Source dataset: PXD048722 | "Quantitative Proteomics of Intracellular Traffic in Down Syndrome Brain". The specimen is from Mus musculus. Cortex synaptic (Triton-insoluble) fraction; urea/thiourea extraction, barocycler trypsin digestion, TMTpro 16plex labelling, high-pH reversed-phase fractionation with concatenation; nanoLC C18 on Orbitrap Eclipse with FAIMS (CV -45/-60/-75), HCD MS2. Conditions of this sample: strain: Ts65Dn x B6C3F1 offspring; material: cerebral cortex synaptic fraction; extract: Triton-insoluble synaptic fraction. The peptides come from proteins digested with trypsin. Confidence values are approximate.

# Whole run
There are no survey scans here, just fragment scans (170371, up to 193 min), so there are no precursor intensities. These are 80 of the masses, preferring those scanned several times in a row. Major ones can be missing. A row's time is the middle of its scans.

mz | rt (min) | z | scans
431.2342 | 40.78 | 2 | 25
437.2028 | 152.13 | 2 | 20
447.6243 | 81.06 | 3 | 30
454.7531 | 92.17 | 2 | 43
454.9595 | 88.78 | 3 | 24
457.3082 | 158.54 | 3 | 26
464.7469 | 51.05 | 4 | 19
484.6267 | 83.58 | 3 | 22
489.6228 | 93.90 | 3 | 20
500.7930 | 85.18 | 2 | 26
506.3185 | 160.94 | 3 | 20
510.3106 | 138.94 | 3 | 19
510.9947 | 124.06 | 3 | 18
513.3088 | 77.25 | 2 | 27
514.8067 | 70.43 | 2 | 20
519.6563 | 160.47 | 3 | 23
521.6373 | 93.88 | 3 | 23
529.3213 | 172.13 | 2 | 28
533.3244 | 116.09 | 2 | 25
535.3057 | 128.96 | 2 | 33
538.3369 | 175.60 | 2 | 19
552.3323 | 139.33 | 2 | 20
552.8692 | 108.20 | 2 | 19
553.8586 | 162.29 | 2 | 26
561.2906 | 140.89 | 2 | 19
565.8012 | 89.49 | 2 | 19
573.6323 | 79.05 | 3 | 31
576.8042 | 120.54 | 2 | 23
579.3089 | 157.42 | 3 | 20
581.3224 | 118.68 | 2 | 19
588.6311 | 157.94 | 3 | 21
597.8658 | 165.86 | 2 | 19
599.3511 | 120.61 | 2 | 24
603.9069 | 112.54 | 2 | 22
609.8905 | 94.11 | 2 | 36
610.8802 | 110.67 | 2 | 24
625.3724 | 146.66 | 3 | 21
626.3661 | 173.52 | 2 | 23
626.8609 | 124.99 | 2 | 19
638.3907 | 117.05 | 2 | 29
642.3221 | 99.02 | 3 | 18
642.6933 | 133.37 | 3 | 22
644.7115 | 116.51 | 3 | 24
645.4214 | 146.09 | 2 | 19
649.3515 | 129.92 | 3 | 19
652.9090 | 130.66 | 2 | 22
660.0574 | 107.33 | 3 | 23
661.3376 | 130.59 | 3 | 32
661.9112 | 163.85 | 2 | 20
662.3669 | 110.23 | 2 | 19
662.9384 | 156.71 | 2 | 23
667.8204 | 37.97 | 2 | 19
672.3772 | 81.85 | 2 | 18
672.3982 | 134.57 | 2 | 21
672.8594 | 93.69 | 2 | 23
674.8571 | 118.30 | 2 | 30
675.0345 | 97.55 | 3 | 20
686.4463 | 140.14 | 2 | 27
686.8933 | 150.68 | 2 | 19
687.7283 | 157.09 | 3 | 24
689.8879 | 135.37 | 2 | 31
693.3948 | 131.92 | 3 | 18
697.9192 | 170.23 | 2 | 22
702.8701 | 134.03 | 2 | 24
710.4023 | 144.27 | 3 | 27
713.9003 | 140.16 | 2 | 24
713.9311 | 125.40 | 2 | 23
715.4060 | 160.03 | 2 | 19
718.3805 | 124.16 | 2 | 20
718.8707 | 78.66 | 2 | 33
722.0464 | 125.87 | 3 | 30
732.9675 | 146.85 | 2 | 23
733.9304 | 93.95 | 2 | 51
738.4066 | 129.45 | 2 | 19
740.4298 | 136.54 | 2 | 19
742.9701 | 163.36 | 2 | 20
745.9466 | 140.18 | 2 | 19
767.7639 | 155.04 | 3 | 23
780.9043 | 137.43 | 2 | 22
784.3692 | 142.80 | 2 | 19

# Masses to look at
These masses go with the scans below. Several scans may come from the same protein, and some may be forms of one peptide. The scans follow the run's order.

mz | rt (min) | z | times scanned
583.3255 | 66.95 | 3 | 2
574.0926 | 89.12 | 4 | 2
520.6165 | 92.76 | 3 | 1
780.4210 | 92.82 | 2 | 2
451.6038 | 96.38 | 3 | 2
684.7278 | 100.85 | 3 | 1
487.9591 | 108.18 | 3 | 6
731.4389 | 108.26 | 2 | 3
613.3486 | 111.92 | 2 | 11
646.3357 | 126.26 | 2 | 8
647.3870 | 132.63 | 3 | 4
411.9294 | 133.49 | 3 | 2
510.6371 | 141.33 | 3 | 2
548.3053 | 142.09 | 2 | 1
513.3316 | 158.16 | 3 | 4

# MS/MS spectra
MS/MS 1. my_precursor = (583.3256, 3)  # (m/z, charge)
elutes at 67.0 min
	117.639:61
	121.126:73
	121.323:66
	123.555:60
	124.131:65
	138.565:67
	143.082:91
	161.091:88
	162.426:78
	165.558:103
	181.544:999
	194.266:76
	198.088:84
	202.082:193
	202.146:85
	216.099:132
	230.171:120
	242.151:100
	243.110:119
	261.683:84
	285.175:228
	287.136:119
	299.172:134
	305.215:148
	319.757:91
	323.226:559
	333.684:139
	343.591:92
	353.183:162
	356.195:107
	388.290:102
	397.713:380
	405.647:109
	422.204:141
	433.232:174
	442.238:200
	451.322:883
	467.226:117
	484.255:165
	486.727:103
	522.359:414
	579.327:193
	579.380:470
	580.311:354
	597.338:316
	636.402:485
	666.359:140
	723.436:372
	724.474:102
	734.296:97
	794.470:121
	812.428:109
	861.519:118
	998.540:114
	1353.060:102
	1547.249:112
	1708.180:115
Peak identities: 451.322 (y1), 522.359 (y2), 261.683 (y2++), 579.380 (y3), 636.402 (y4), 723.436 (y5), 794.470 (y6), 242.151 (b2), 484.255 (b4), 597.338 (b5), 812.428 (b7), 353.183 (b3-NH3), 467.226 (b4-NH3), 579.327 (b5-H2O), 580.311 (b5-NH3), 666.359 (b6-H2O), 143.082 (internal-AA), 198.088 (internal-SQ-H2O), 202.082 (internal-SGG), 216.099 (internal-SQ), 243.110 (internal-QN), 287.136 (internal-SQA), 356.195 (internal-LQN), 305.215 (tag ion)
Putative peptide: QLQNISQAAASGGAK[+304.2071]
Conf.: 99%
Lower-ranked matches: nothing close
From: Cytoplasmic dynein 1 heavy chain 1 (Dync1h1, Q9JHU4)

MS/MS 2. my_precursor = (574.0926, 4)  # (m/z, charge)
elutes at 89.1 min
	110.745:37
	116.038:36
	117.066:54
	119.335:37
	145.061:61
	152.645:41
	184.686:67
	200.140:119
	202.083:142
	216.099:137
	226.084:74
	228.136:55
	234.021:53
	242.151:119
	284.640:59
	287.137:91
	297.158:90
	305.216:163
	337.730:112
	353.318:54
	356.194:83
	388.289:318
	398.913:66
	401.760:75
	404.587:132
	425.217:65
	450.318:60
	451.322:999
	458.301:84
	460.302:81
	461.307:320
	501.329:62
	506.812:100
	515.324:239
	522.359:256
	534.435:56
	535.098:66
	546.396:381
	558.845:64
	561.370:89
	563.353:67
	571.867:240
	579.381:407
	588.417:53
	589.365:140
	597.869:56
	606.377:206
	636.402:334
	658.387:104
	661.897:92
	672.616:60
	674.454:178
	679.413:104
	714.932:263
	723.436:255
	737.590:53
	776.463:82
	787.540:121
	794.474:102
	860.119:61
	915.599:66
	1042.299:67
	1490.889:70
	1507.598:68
Compared with scan 1, the neutral mass is about 545.39 Da heavier. The peaks in common include scan 1's y1, y2, y3, y4, y5 and y6. Shifted by that mass: scan 1's b2 to 787.540 (b4 here).
Peak identities: 451.322 (y1), 522.359 (y2), 579.381 (y3), 636.402 (y4), 723.436 (y5), 794.474 (y6), 546.396 (b2), 674.454 (b3), 337.730 (b3++), 787.540 (b4), 915.599 (b5), 458.301 (b5++), 515.324 (b6++), 571.867 (b7++), 679.413 (b9++), 714.932 (b10++), 561.370 (y3-H2O), 776.463 (y6-H2O), 506.812 (b6-NH3++), 563.353 (b7-NH3++), 606.377 (b8-H2O++), 117.066 (internal-SG-CO), 145.061 (internal-SG), 200.140 (internal-NI-CO), 202.083 (internal-SGG), 216.099 (internal-SQ), 228.136 (internal-NI), 242.151 (internal-QL), 287.137 (internal-SQA), 356.194 (internal-LQN), 305.216 (tag ion)
Putative peptide: IK[+304.2071]QLQNISQAAASGGAK[+304.2071]
Conf.: 99%
Lower-ranked matches: nothing close
From: Cytoplasmic dynein 1 heavy chain 1 (Dync1h1, Q9JHU4)

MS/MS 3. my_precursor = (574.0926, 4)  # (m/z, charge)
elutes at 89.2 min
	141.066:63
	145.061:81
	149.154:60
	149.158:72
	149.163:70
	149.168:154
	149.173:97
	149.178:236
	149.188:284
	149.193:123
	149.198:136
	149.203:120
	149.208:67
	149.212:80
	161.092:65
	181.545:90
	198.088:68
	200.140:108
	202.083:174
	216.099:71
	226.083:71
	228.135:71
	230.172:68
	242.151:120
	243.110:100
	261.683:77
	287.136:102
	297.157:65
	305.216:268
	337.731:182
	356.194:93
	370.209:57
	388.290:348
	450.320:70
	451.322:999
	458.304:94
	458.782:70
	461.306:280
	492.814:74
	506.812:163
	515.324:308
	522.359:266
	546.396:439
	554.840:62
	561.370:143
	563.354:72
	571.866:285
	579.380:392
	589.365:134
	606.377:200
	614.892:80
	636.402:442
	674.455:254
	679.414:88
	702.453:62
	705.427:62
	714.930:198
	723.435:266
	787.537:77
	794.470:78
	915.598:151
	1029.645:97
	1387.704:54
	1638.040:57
Same precursor as scan 2 and at about the same time. The peaks in common include scan 2's b9++, b10++, y1, y2, y3, y4, y5 and y6.
Peak identities: 451.322 (y1), 522.359 (y2), 261.683 (y2++), 579.380 (y3), 636.402 (y4), 723.435 (y5), 794.470 (y6), 546.396 (b2), 674.455 (b3), 337.731 (b3++), 787.537 (b4), 915.598 (b5), 458.304 (b5++), 1029.645 (b6), 515.324 (b6++), 571.866 (b7++), 679.414 (b9++), 714.930 (b10++), 561.370 (y3-H2O), 705.427 (y5-H2O), 506.812 (b6-NH3++), 563.354 (b7-NH3++), 606.377 (b8-H2O++), 145.061 (internal-SG), 198.088 (internal-SQ-H2O), 200.140 (internal-NI-CO), 202.083 (internal-SGG), 216.099 (internal-SQ), 228.135 (internal-NI), 242.151 (internal-QL), 243.110 (internal-QN), 287.136 (internal-SQA), 356.194 (internal-LQN), 370.209 (internal-QLQ), 305.216 (tag ion)
Putative peptide: IK[+304.2071]QLQNISQAAASGGAK[+304.2071]
Conf.: 99%
Lower-ranked matches: nothing close
From: Cytoplasmic dynein 1 heavy chain 1 (Dync1h1, Q9JHU4)

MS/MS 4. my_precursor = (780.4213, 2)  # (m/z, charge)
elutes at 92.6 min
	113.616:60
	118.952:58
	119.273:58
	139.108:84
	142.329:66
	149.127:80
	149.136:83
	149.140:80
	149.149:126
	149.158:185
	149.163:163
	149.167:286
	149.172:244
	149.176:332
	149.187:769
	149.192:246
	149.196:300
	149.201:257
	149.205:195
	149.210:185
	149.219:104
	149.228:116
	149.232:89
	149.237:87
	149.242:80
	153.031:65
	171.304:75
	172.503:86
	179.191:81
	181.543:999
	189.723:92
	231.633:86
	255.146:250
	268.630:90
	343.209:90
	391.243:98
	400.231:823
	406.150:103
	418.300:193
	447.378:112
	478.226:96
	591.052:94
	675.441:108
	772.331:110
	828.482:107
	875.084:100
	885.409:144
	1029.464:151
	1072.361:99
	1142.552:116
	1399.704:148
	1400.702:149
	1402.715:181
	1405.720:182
Peak identities: 343.209 (y3), 400.231 (y4), 885.409 (y9), 1029.464 (y11), 1142.552 (y12), 418.300 (b1), 675.441 (b4), 255.146 (y2-NH3)
Putative peptide: [+304.2071]-LLGSPGSEDGAPR
Conf.: 90%
Lower-ranked matches: nothing close
From: (3R)-3-hydroxyacyl-CoA dehydrogenase (Hsd17b8, P50171)

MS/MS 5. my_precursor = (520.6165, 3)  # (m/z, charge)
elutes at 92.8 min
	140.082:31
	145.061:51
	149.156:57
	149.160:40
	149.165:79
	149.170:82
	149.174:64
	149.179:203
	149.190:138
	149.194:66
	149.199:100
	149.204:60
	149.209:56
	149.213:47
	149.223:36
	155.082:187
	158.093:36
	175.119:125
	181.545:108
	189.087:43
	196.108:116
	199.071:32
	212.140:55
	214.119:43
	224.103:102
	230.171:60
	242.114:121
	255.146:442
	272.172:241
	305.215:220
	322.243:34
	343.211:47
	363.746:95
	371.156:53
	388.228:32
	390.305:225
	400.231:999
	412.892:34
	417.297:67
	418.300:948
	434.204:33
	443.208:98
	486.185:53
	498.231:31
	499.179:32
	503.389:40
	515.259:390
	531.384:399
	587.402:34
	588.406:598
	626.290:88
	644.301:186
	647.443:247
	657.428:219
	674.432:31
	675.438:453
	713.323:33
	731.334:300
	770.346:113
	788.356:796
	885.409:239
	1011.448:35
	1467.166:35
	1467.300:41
Same neutral mass as scan 4, in a different charge state and at about the same time. The peaks in common include scan 4's b1, b4, y3, y4 and y9.
Peak identities: 175.119 (y1), 272.172 (y2), 343.211 (y3), 400.231 (y4), 515.259 (y5), 644.301 (y6), 731.334 (y7), 788.356 (y8), 885.409 (y9), 443.208 (y9++), 418.300 (b1), 531.384 (b2), 588.406 (b3), 675.438 (b4), 158.093 (y1-NH3), 255.146 (y2-NH3), 498.231 (y5-NH3), 626.290 (y6-H2O), 713.323 (y7-H2O), 770.346 (y8-H2O), 434.204 (y9-H2O++), 1011.448 (y11-H2O), 657.428 (b4-H2O), 390.305 (a1), 503.389 (a2), 647.443 (a4), 145.061 (internal-GS), 155.082 (internal-PG), 224.103 (internal-GSP-H2O), 242.114 (internal-GSP), 371.156 (internal-PGSE), 486.185 (internal-PGSED), 305.215 (tag ion)
Putative peptide: [+304.2071]-LLGSPGSEDGAPR
Conf.: 99%
Lower-ranked matches: nothing close
From: (3R)-3-hydroxyacyl-CoA dehydrogenase (Hsd17b8, P50171)

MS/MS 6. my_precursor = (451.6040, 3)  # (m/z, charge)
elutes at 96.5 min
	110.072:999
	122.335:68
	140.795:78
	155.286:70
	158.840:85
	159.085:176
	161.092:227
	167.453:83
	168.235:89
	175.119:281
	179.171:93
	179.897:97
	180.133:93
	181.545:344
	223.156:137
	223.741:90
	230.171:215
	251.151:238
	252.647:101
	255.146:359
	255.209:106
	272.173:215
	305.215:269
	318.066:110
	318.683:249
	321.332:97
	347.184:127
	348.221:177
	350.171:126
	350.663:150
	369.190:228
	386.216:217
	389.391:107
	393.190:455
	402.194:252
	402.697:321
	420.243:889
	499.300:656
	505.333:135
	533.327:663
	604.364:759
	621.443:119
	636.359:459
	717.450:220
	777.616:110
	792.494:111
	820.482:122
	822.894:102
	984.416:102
Peak identities: 175.119 (y1), 272.173 (y2), 386.216 (y3), 499.300 (y4), 636.359 (y5), 318.683 (y5++), 820.482 (y7), 420.243 (b1), 533.327 (b2), 604.364 (b3), 717.450 (b4), 255.146 (y2-NH3), 369.190 (y3-NH3), 505.333 (a2), 223.156 (internal-LH-CO), 251.151 (internal-LH), 110.072 (imm. H), 305.215 (tag ion)
Putative peptide: [+304.2071]-DIALHLNPR
Conf.: 50%
Lower-ranked matches: [+304.2071]-DIALHINPR [50%]
Mass alone cannot separate the I and L versions.
From: Galectin-4 (Lgals4, Q8K419) (or a close relative)

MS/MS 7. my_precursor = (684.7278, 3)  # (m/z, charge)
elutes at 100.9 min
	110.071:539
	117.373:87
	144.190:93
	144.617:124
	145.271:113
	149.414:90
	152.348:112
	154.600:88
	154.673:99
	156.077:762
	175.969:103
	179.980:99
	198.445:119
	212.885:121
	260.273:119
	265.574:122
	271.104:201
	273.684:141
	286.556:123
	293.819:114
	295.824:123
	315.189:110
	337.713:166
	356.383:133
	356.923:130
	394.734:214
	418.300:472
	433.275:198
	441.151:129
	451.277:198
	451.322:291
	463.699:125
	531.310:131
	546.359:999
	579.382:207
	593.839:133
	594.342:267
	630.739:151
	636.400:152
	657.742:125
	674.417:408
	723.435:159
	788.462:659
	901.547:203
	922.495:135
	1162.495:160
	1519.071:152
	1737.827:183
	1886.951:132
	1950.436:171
Relative to scan 1, this peptide measures about 304.21 Da heavier. The peaks in common include that scan's y1, y3, y4 and y5. Shifted by that mass: scan 1's b2 to 546.359, b4 to 788.462, b5 to 901.547.
Peak identities: 451.322 (y1), 579.382 (y3), 636.400 (y4), 723.435 (y5), 433.275 (b1), 546.359 (b2), 674.417 (b3), 788.462 (b4), 901.547 (b5)
Putative peptide: [+304.2071]-QLQNISQAAASGGAK[+304.2071]
Conf.: 99%
Lower-ranked matches: nothing close
From: Cytoplasmic dynein 1 heavy chain 1 (Dync1h1, Q9JHU4)

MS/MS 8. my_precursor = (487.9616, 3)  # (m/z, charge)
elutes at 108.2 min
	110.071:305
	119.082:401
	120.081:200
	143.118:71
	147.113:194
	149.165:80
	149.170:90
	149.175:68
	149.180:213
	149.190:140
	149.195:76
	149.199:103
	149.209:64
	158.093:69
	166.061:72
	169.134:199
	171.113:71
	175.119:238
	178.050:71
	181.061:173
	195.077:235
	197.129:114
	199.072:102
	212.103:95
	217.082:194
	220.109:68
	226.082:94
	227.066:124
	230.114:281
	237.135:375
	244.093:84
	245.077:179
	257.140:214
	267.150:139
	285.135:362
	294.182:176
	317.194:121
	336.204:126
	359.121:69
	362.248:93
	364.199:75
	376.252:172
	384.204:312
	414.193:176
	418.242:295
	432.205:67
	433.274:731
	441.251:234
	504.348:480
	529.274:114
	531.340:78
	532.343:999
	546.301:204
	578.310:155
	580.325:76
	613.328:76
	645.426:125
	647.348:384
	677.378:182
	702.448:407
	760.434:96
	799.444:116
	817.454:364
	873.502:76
Peak identities: 175.119 (y1), 317.194 (y3), 418.242 (y4), 546.301 (y5), 647.348 (y6), 760.434 (y7), 817.454 (y8), 376.252 (b1), 433.274 (b2), 532.343 (b3), 645.426 (b4), 702.448 (b5), 158.093 (y1-NH3), 529.274 (y5-NH3), 799.444 (y8-H2O), 504.348 (a3), 143.118 (internal-IG-CO), 171.113 (internal-IG), 212.103 (internal-TQ-H2O), 230.114 (internal-TQ)
Putative peptide: [+304.2071]-AGVIGLTQTAAR
Conf.: 99%
Lower-ranked matches: nothing close
From: (3R)-3-hydroxyacyl-CoA dehydrogenase (Hsd17b8, P50171)

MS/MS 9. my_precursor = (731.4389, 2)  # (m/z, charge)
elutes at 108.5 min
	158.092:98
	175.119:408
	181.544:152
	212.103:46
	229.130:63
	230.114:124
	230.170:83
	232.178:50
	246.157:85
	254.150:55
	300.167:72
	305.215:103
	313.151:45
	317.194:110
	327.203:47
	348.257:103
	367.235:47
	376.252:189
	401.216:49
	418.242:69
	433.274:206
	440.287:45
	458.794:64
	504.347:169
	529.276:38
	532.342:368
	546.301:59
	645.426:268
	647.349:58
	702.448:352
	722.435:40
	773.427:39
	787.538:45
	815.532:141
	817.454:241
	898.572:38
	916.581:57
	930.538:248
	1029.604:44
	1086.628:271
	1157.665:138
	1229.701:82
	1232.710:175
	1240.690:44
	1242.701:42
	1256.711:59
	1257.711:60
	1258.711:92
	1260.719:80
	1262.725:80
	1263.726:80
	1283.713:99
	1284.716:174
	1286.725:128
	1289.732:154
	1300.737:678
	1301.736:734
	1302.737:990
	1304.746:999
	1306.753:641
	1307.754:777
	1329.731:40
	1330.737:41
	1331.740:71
Same neutral mass as scan 8, at another charge and at about the same time. The peaks in common include scan 8's b4, b5, y1, y3, y4, y5, y6 and y8.
Peak identities: 175.119 (y1), 246.157 (y2), 317.194 (y3), 418.242 (y4), 546.301 (y5), 647.349 (y6), 817.454 (y8), 930.538 (y9), 1029.604 (y10), 1086.628 (y11), 376.252 (b1), 433.274 (b2), 532.342 (b3), 645.426 (b4), 702.448 (b5), 815.532 (b6), 916.581 (b7), 158.092 (y1-NH3), 229.130 (y2-NH3), 300.167 (y3-NH3), 401.216 (y4-NH3), 529.276 (y5-NH3), 898.572 (b7-H2O), 348.257 (a1), 504.347 (a3), 787.538 (a6), 722.435 (parent-H2O++), 327.203 (internal-GVIG), 305.215 (tag ion)
Putative peptide: [+304.2071]-AGVIGLTQTAAR
Conf.: 99%
Lower-ranked matches: nothing close
From: (3R)-3-hydroxyacyl-CoA dehydrogenase (Hsd17b8, P50171)

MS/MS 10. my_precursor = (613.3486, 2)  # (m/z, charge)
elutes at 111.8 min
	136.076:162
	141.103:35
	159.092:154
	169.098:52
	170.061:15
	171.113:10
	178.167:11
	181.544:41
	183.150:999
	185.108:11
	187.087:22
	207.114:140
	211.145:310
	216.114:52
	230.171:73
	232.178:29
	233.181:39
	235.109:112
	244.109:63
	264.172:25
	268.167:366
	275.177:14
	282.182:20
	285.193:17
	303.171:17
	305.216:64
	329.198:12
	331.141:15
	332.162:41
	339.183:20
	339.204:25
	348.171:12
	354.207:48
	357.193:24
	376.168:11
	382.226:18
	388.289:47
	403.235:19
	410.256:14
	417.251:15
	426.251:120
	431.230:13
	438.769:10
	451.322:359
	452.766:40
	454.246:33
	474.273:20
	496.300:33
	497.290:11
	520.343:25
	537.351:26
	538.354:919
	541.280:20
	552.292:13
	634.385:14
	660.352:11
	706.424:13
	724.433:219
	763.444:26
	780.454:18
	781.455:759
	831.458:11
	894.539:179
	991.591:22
Peak identities: 451.322 (y1), 538.354 (y2), 724.433 (y3), 781.455 (y4), 894.539 (y5), 991.591 (y6), 496.300 (y6++), 235.109 (b2), 332.162 (b3), 520.343 (y2-H2O), 706.424 (y3-H2O), 763.444 (y4-H2O), 382.226 (y4-H2O++), 438.769 (y5-H2O++), 207.114 (a2), 141.103 (internal-AP-CO), 169.098 (internal-AP), 171.113 (internal-LG), 183.150 (internal-PL-CO), 211.145 (internal-PL), 216.114 (internal-GW-CO), 244.109 (internal-GW), 268.167 (internal-PLG), 282.182 (internal-APL), 331.141 (internal-GWS), 339.204 (internal-APLG), 357.193 (internal-LGW), 454.246 (internal-PLGW), 541.280 (internal-PLGWS), 136.076 (imm. Y), 159.092 (imm. W), 305.216 (tag ion)
Putative peptide: YAPLGWSK[+304.2071]
Conf.: 99%
Lower-ranked matches: nothing close
From: Cytoplasmic dynein 1 heavy chain 1 (Dync1h1, Q9JHU4)

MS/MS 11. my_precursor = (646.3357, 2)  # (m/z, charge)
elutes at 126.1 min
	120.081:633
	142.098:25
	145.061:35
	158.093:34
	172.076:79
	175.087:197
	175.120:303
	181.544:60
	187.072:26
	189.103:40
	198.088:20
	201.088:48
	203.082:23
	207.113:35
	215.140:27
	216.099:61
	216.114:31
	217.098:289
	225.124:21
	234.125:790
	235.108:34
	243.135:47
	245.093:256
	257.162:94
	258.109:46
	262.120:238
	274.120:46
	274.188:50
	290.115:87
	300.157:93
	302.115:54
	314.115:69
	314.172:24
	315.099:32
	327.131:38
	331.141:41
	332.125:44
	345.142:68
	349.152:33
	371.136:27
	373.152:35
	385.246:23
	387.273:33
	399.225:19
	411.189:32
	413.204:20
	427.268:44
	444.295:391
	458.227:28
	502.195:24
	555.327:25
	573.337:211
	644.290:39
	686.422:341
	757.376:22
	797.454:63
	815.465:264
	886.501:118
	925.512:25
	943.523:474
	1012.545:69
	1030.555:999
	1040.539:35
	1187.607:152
Peak identities: no assignments
Putative peptide: unassigned

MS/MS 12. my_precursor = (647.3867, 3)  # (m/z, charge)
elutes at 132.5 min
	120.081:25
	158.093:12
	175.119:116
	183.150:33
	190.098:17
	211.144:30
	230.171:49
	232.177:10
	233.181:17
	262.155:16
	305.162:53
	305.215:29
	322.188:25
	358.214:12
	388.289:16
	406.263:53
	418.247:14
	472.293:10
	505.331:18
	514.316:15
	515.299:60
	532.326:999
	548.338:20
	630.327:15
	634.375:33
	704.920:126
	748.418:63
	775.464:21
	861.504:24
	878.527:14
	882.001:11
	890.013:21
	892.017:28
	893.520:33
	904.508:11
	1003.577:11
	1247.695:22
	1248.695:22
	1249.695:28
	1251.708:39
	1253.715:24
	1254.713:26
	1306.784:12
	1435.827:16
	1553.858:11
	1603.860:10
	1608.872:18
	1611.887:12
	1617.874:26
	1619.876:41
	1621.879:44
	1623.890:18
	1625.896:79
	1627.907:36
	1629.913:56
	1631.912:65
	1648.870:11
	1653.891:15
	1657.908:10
Peak identities: 175.119 (y1), 322.188 (y2), 532.326 (y4), 1306.784 (y8), 1435.827 (y9), 406.263 (b1), 505.331 (b2), 634.375 (b3), 748.418 (b4), 861.504 (b5), 704.920 (b7++), 158.093 (y1-NH3), 305.162 (y2-NH3), 418.247 (y3-NH3), 514.316 (y4-H2O), 515.299 (y4-NH3), 630.327 (y5-NH3), 183.150 (internal-PL-CO), 211.144 (internal-PL), 358.214 (internal-PLF), 548.338 (internal-K[+304.2071]D), 775.464 (internal-NIK[+304.2071]D), 120.081 (imm. F), 305.215 (tag ion)
Putative peptide: [+304.2071]-TVENIK[+304.2071]DPLFR
Conf.: 99%
Lower-ranked matches: nothing close
From: Cytoplasmic dynein 1 heavy chain 1 (Dync1h1, Q9JHU4)

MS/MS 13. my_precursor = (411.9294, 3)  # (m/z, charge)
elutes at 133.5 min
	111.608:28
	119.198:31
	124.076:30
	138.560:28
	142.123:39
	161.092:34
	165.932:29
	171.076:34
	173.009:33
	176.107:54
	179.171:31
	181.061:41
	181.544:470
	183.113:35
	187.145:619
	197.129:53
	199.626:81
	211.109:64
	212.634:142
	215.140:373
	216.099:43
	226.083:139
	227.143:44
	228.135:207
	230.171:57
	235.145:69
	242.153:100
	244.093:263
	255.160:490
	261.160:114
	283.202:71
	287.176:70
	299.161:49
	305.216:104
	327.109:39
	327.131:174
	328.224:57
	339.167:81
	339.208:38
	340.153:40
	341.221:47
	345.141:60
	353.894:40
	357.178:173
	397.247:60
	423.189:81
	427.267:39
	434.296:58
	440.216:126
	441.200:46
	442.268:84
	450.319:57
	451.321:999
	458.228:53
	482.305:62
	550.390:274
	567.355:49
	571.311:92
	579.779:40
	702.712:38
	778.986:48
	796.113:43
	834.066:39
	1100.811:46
Peak identities: 451.321 (y1), 550.390 (y2), 215.140 (b2), 328.224 (b3), 442.268 (b4), 571.311 (b5), 434.296 (y1-NH3), 197.129 (b2-H2O), 187.145 (a2), 339.167 (internal-INE-H2O), 341.221 (internal-LIN), 357.178 (internal-INE), 305.216 (tag ion)
Putative peptide: TLINELVK[+304.2071]
Conf.: 99%
Lower-ranked matches: nothing close
From: Cytoplasmic dynein 1 heavy chain 1 (Dync1h1, Q9JHU4)

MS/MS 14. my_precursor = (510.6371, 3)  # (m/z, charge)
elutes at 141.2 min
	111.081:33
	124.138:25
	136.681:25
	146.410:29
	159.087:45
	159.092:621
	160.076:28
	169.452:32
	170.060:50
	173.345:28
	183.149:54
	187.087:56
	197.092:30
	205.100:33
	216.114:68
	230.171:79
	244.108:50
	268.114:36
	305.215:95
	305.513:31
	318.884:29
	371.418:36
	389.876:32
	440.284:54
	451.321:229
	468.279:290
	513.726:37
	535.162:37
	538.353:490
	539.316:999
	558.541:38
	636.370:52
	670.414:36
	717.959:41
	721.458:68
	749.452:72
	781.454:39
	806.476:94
Relative to scan 10, this peptide measures about 304.21 Da heavier. The peaks in common include that scan's y1, y2 and y4. Shifted by that mass: that scan's b2 to 539.316, b3 to 636.370.
Peak identities: 451.321 (y1), 538.353 (y2), 781.454 (y4), 468.279 (b1), 539.316 (b2), 636.370 (b3), 749.452 (b4), 806.476 (b5), 440.284 (a1), 721.458 (a4), 216.114 (internal-GW-CO), 244.108 (internal-GW), 159.092 (imm. W), 305.215 (tag ion)
Putative peptide: [+304.2071]-YAPLGWSK[+304.2071]
Conf.: 99%
Lower-ranked matches: nothing close
From: Cytoplasmic dynein 1 heavy chain 1 (Dync1h1, Q9JHU4)

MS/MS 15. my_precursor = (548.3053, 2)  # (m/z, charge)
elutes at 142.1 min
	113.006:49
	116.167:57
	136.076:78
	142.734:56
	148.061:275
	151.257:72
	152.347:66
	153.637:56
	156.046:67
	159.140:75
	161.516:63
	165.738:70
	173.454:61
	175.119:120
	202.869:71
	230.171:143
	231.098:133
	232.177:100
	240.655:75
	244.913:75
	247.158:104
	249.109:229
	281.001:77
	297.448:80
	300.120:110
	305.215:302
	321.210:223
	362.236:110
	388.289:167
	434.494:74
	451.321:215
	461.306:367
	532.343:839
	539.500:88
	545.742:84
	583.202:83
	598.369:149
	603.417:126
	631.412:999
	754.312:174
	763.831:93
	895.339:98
Peak identities: 148.061 (y1), 249.109 (y2), 362.236 (b1), 461.306 (b2), 532.343 (b3), 631.412 (b4), 231.098 (y2-H2O), 603.417 (a4), 305.215 (tag ion)
Putative peptide: [+304.2071]-GVAVLCTE
Conf.: 98%
Lower-ranked matches: nothing close
From: Cytoplasmic dynein 1 heavy chain 1 (Dync1h1, Q9JHU4)

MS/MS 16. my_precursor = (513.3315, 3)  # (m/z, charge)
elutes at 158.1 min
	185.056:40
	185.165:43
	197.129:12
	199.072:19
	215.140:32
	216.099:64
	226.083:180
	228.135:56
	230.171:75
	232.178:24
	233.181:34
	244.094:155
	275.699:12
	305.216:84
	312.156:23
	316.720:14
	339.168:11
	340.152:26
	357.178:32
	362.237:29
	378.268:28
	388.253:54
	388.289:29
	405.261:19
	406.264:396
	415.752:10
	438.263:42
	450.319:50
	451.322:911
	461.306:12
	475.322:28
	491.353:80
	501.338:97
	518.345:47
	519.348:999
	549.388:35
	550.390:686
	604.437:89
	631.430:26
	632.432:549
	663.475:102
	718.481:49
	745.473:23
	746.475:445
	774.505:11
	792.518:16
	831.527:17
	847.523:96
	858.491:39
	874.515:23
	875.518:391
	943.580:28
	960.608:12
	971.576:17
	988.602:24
Relative to scan 13, the neutral mass is about 304.21 Da heavier. The peaks in common include that scan's y1 and y2. Moved by the same mass: scan 13's b2 to 519.348, b3 to 632.432, b4 to 746.475, b5 to 875.518.
Peak identities: 451.322 (y1), 550.390 (y2), 275.699 (y2++), 663.475 (y3), 792.518 (y4), 406.264 (b1), 519.348 (b2), 632.432 (b3), 746.475 (b4), 875.518 (b5), 988.602 (b6), 774.505 (y4-H2O), 388.253 (y4-NH3++), 501.338 (b2-H2O), 858.491 (b5-NH3), 971.576 (b6-NH3), 378.268 (a1), 491.353 (a2), 604.437 (a3), 718.481 (a4), 847.523 (a5), 960.608 (a6), 216.099 (internal-NE-CO), 226.083 (internal-NE-H2O), 228.135 (internal-IN), 244.094 (internal-NE), 339.168 (internal-INE-H2O), 357.178 (internal-INE), 305.216 (tag ion)
Putative peptide: [+304.2071]-TLINELVK[+304.2071]
Conf.: 99%
Lower-ranked matches: nothing close
From: Cytoplasmic dynein 1 heavy chain 1 (Dync1h1, Q9JHU4)

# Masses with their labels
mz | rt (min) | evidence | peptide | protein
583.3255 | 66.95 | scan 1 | QLQNISQAAASGGAK[+304.2071] | Dync1h1
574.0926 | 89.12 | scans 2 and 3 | IK[+304.2071]QLQNISQAAASGGAK[+304.2071] | Dync1h1
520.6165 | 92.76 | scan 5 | [+304.2071]-LLGSPGSEDGAPR | Hsd17b8
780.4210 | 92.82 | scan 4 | [+304.2071]-LLGSPGSEDGAPR | Hsd17b8
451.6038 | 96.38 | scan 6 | [+304.2071]-DIALHLNPR (I or L uncertain) | Lgals4 (or a close relative)
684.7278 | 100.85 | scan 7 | [+304.2071]-QLQNISQAAASGGAK[+304.2071] | Dync1h1
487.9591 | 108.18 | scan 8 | [+304.2071]-AGVIGLTQTAAR | Hsd17b8
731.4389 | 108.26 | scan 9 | [+304.2071]-AGVIGLTQTAAR | Hsd17b8
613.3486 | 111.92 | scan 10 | YAPLGWSK[+304.2071] | Dync1h1
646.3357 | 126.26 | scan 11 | unlabelled | -
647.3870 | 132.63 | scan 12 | [+304.2071]-TVENIK[+304.2071]DPLFR | Dync1h1
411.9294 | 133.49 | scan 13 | TLINELVK[+304.2071] | Dync1h1
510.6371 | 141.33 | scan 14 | [+304.2071]-YAPLGWSK[+304.2071] | Dync1h1
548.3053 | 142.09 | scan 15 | [+304.2071]-GVAVLCTE | Dync1h1
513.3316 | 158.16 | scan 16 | [+304.2071]-TLINELVK[+304.2071] | Dync1h1

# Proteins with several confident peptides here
- Scans 1, 2, 3, 7, 10, 12, 13, 14, 15 and 16: 6 peptides of Cytoplasmic dynein 1 heavy chain 1 (Dync1h1, Q9JHU4). These scans cover residues 4194-4201, 4399-4409, 4448-4455, 4484-4500 and 4637-4644 of its 4644 residues.
- Scans 4, 5, 8 and 9: 2 peptides of (3R)-3-hydroxyacyl-CoA dehydrogenase (Hsd17b8, P50171). These scans cover residues 52-64 and 172-183 of its 259 residues.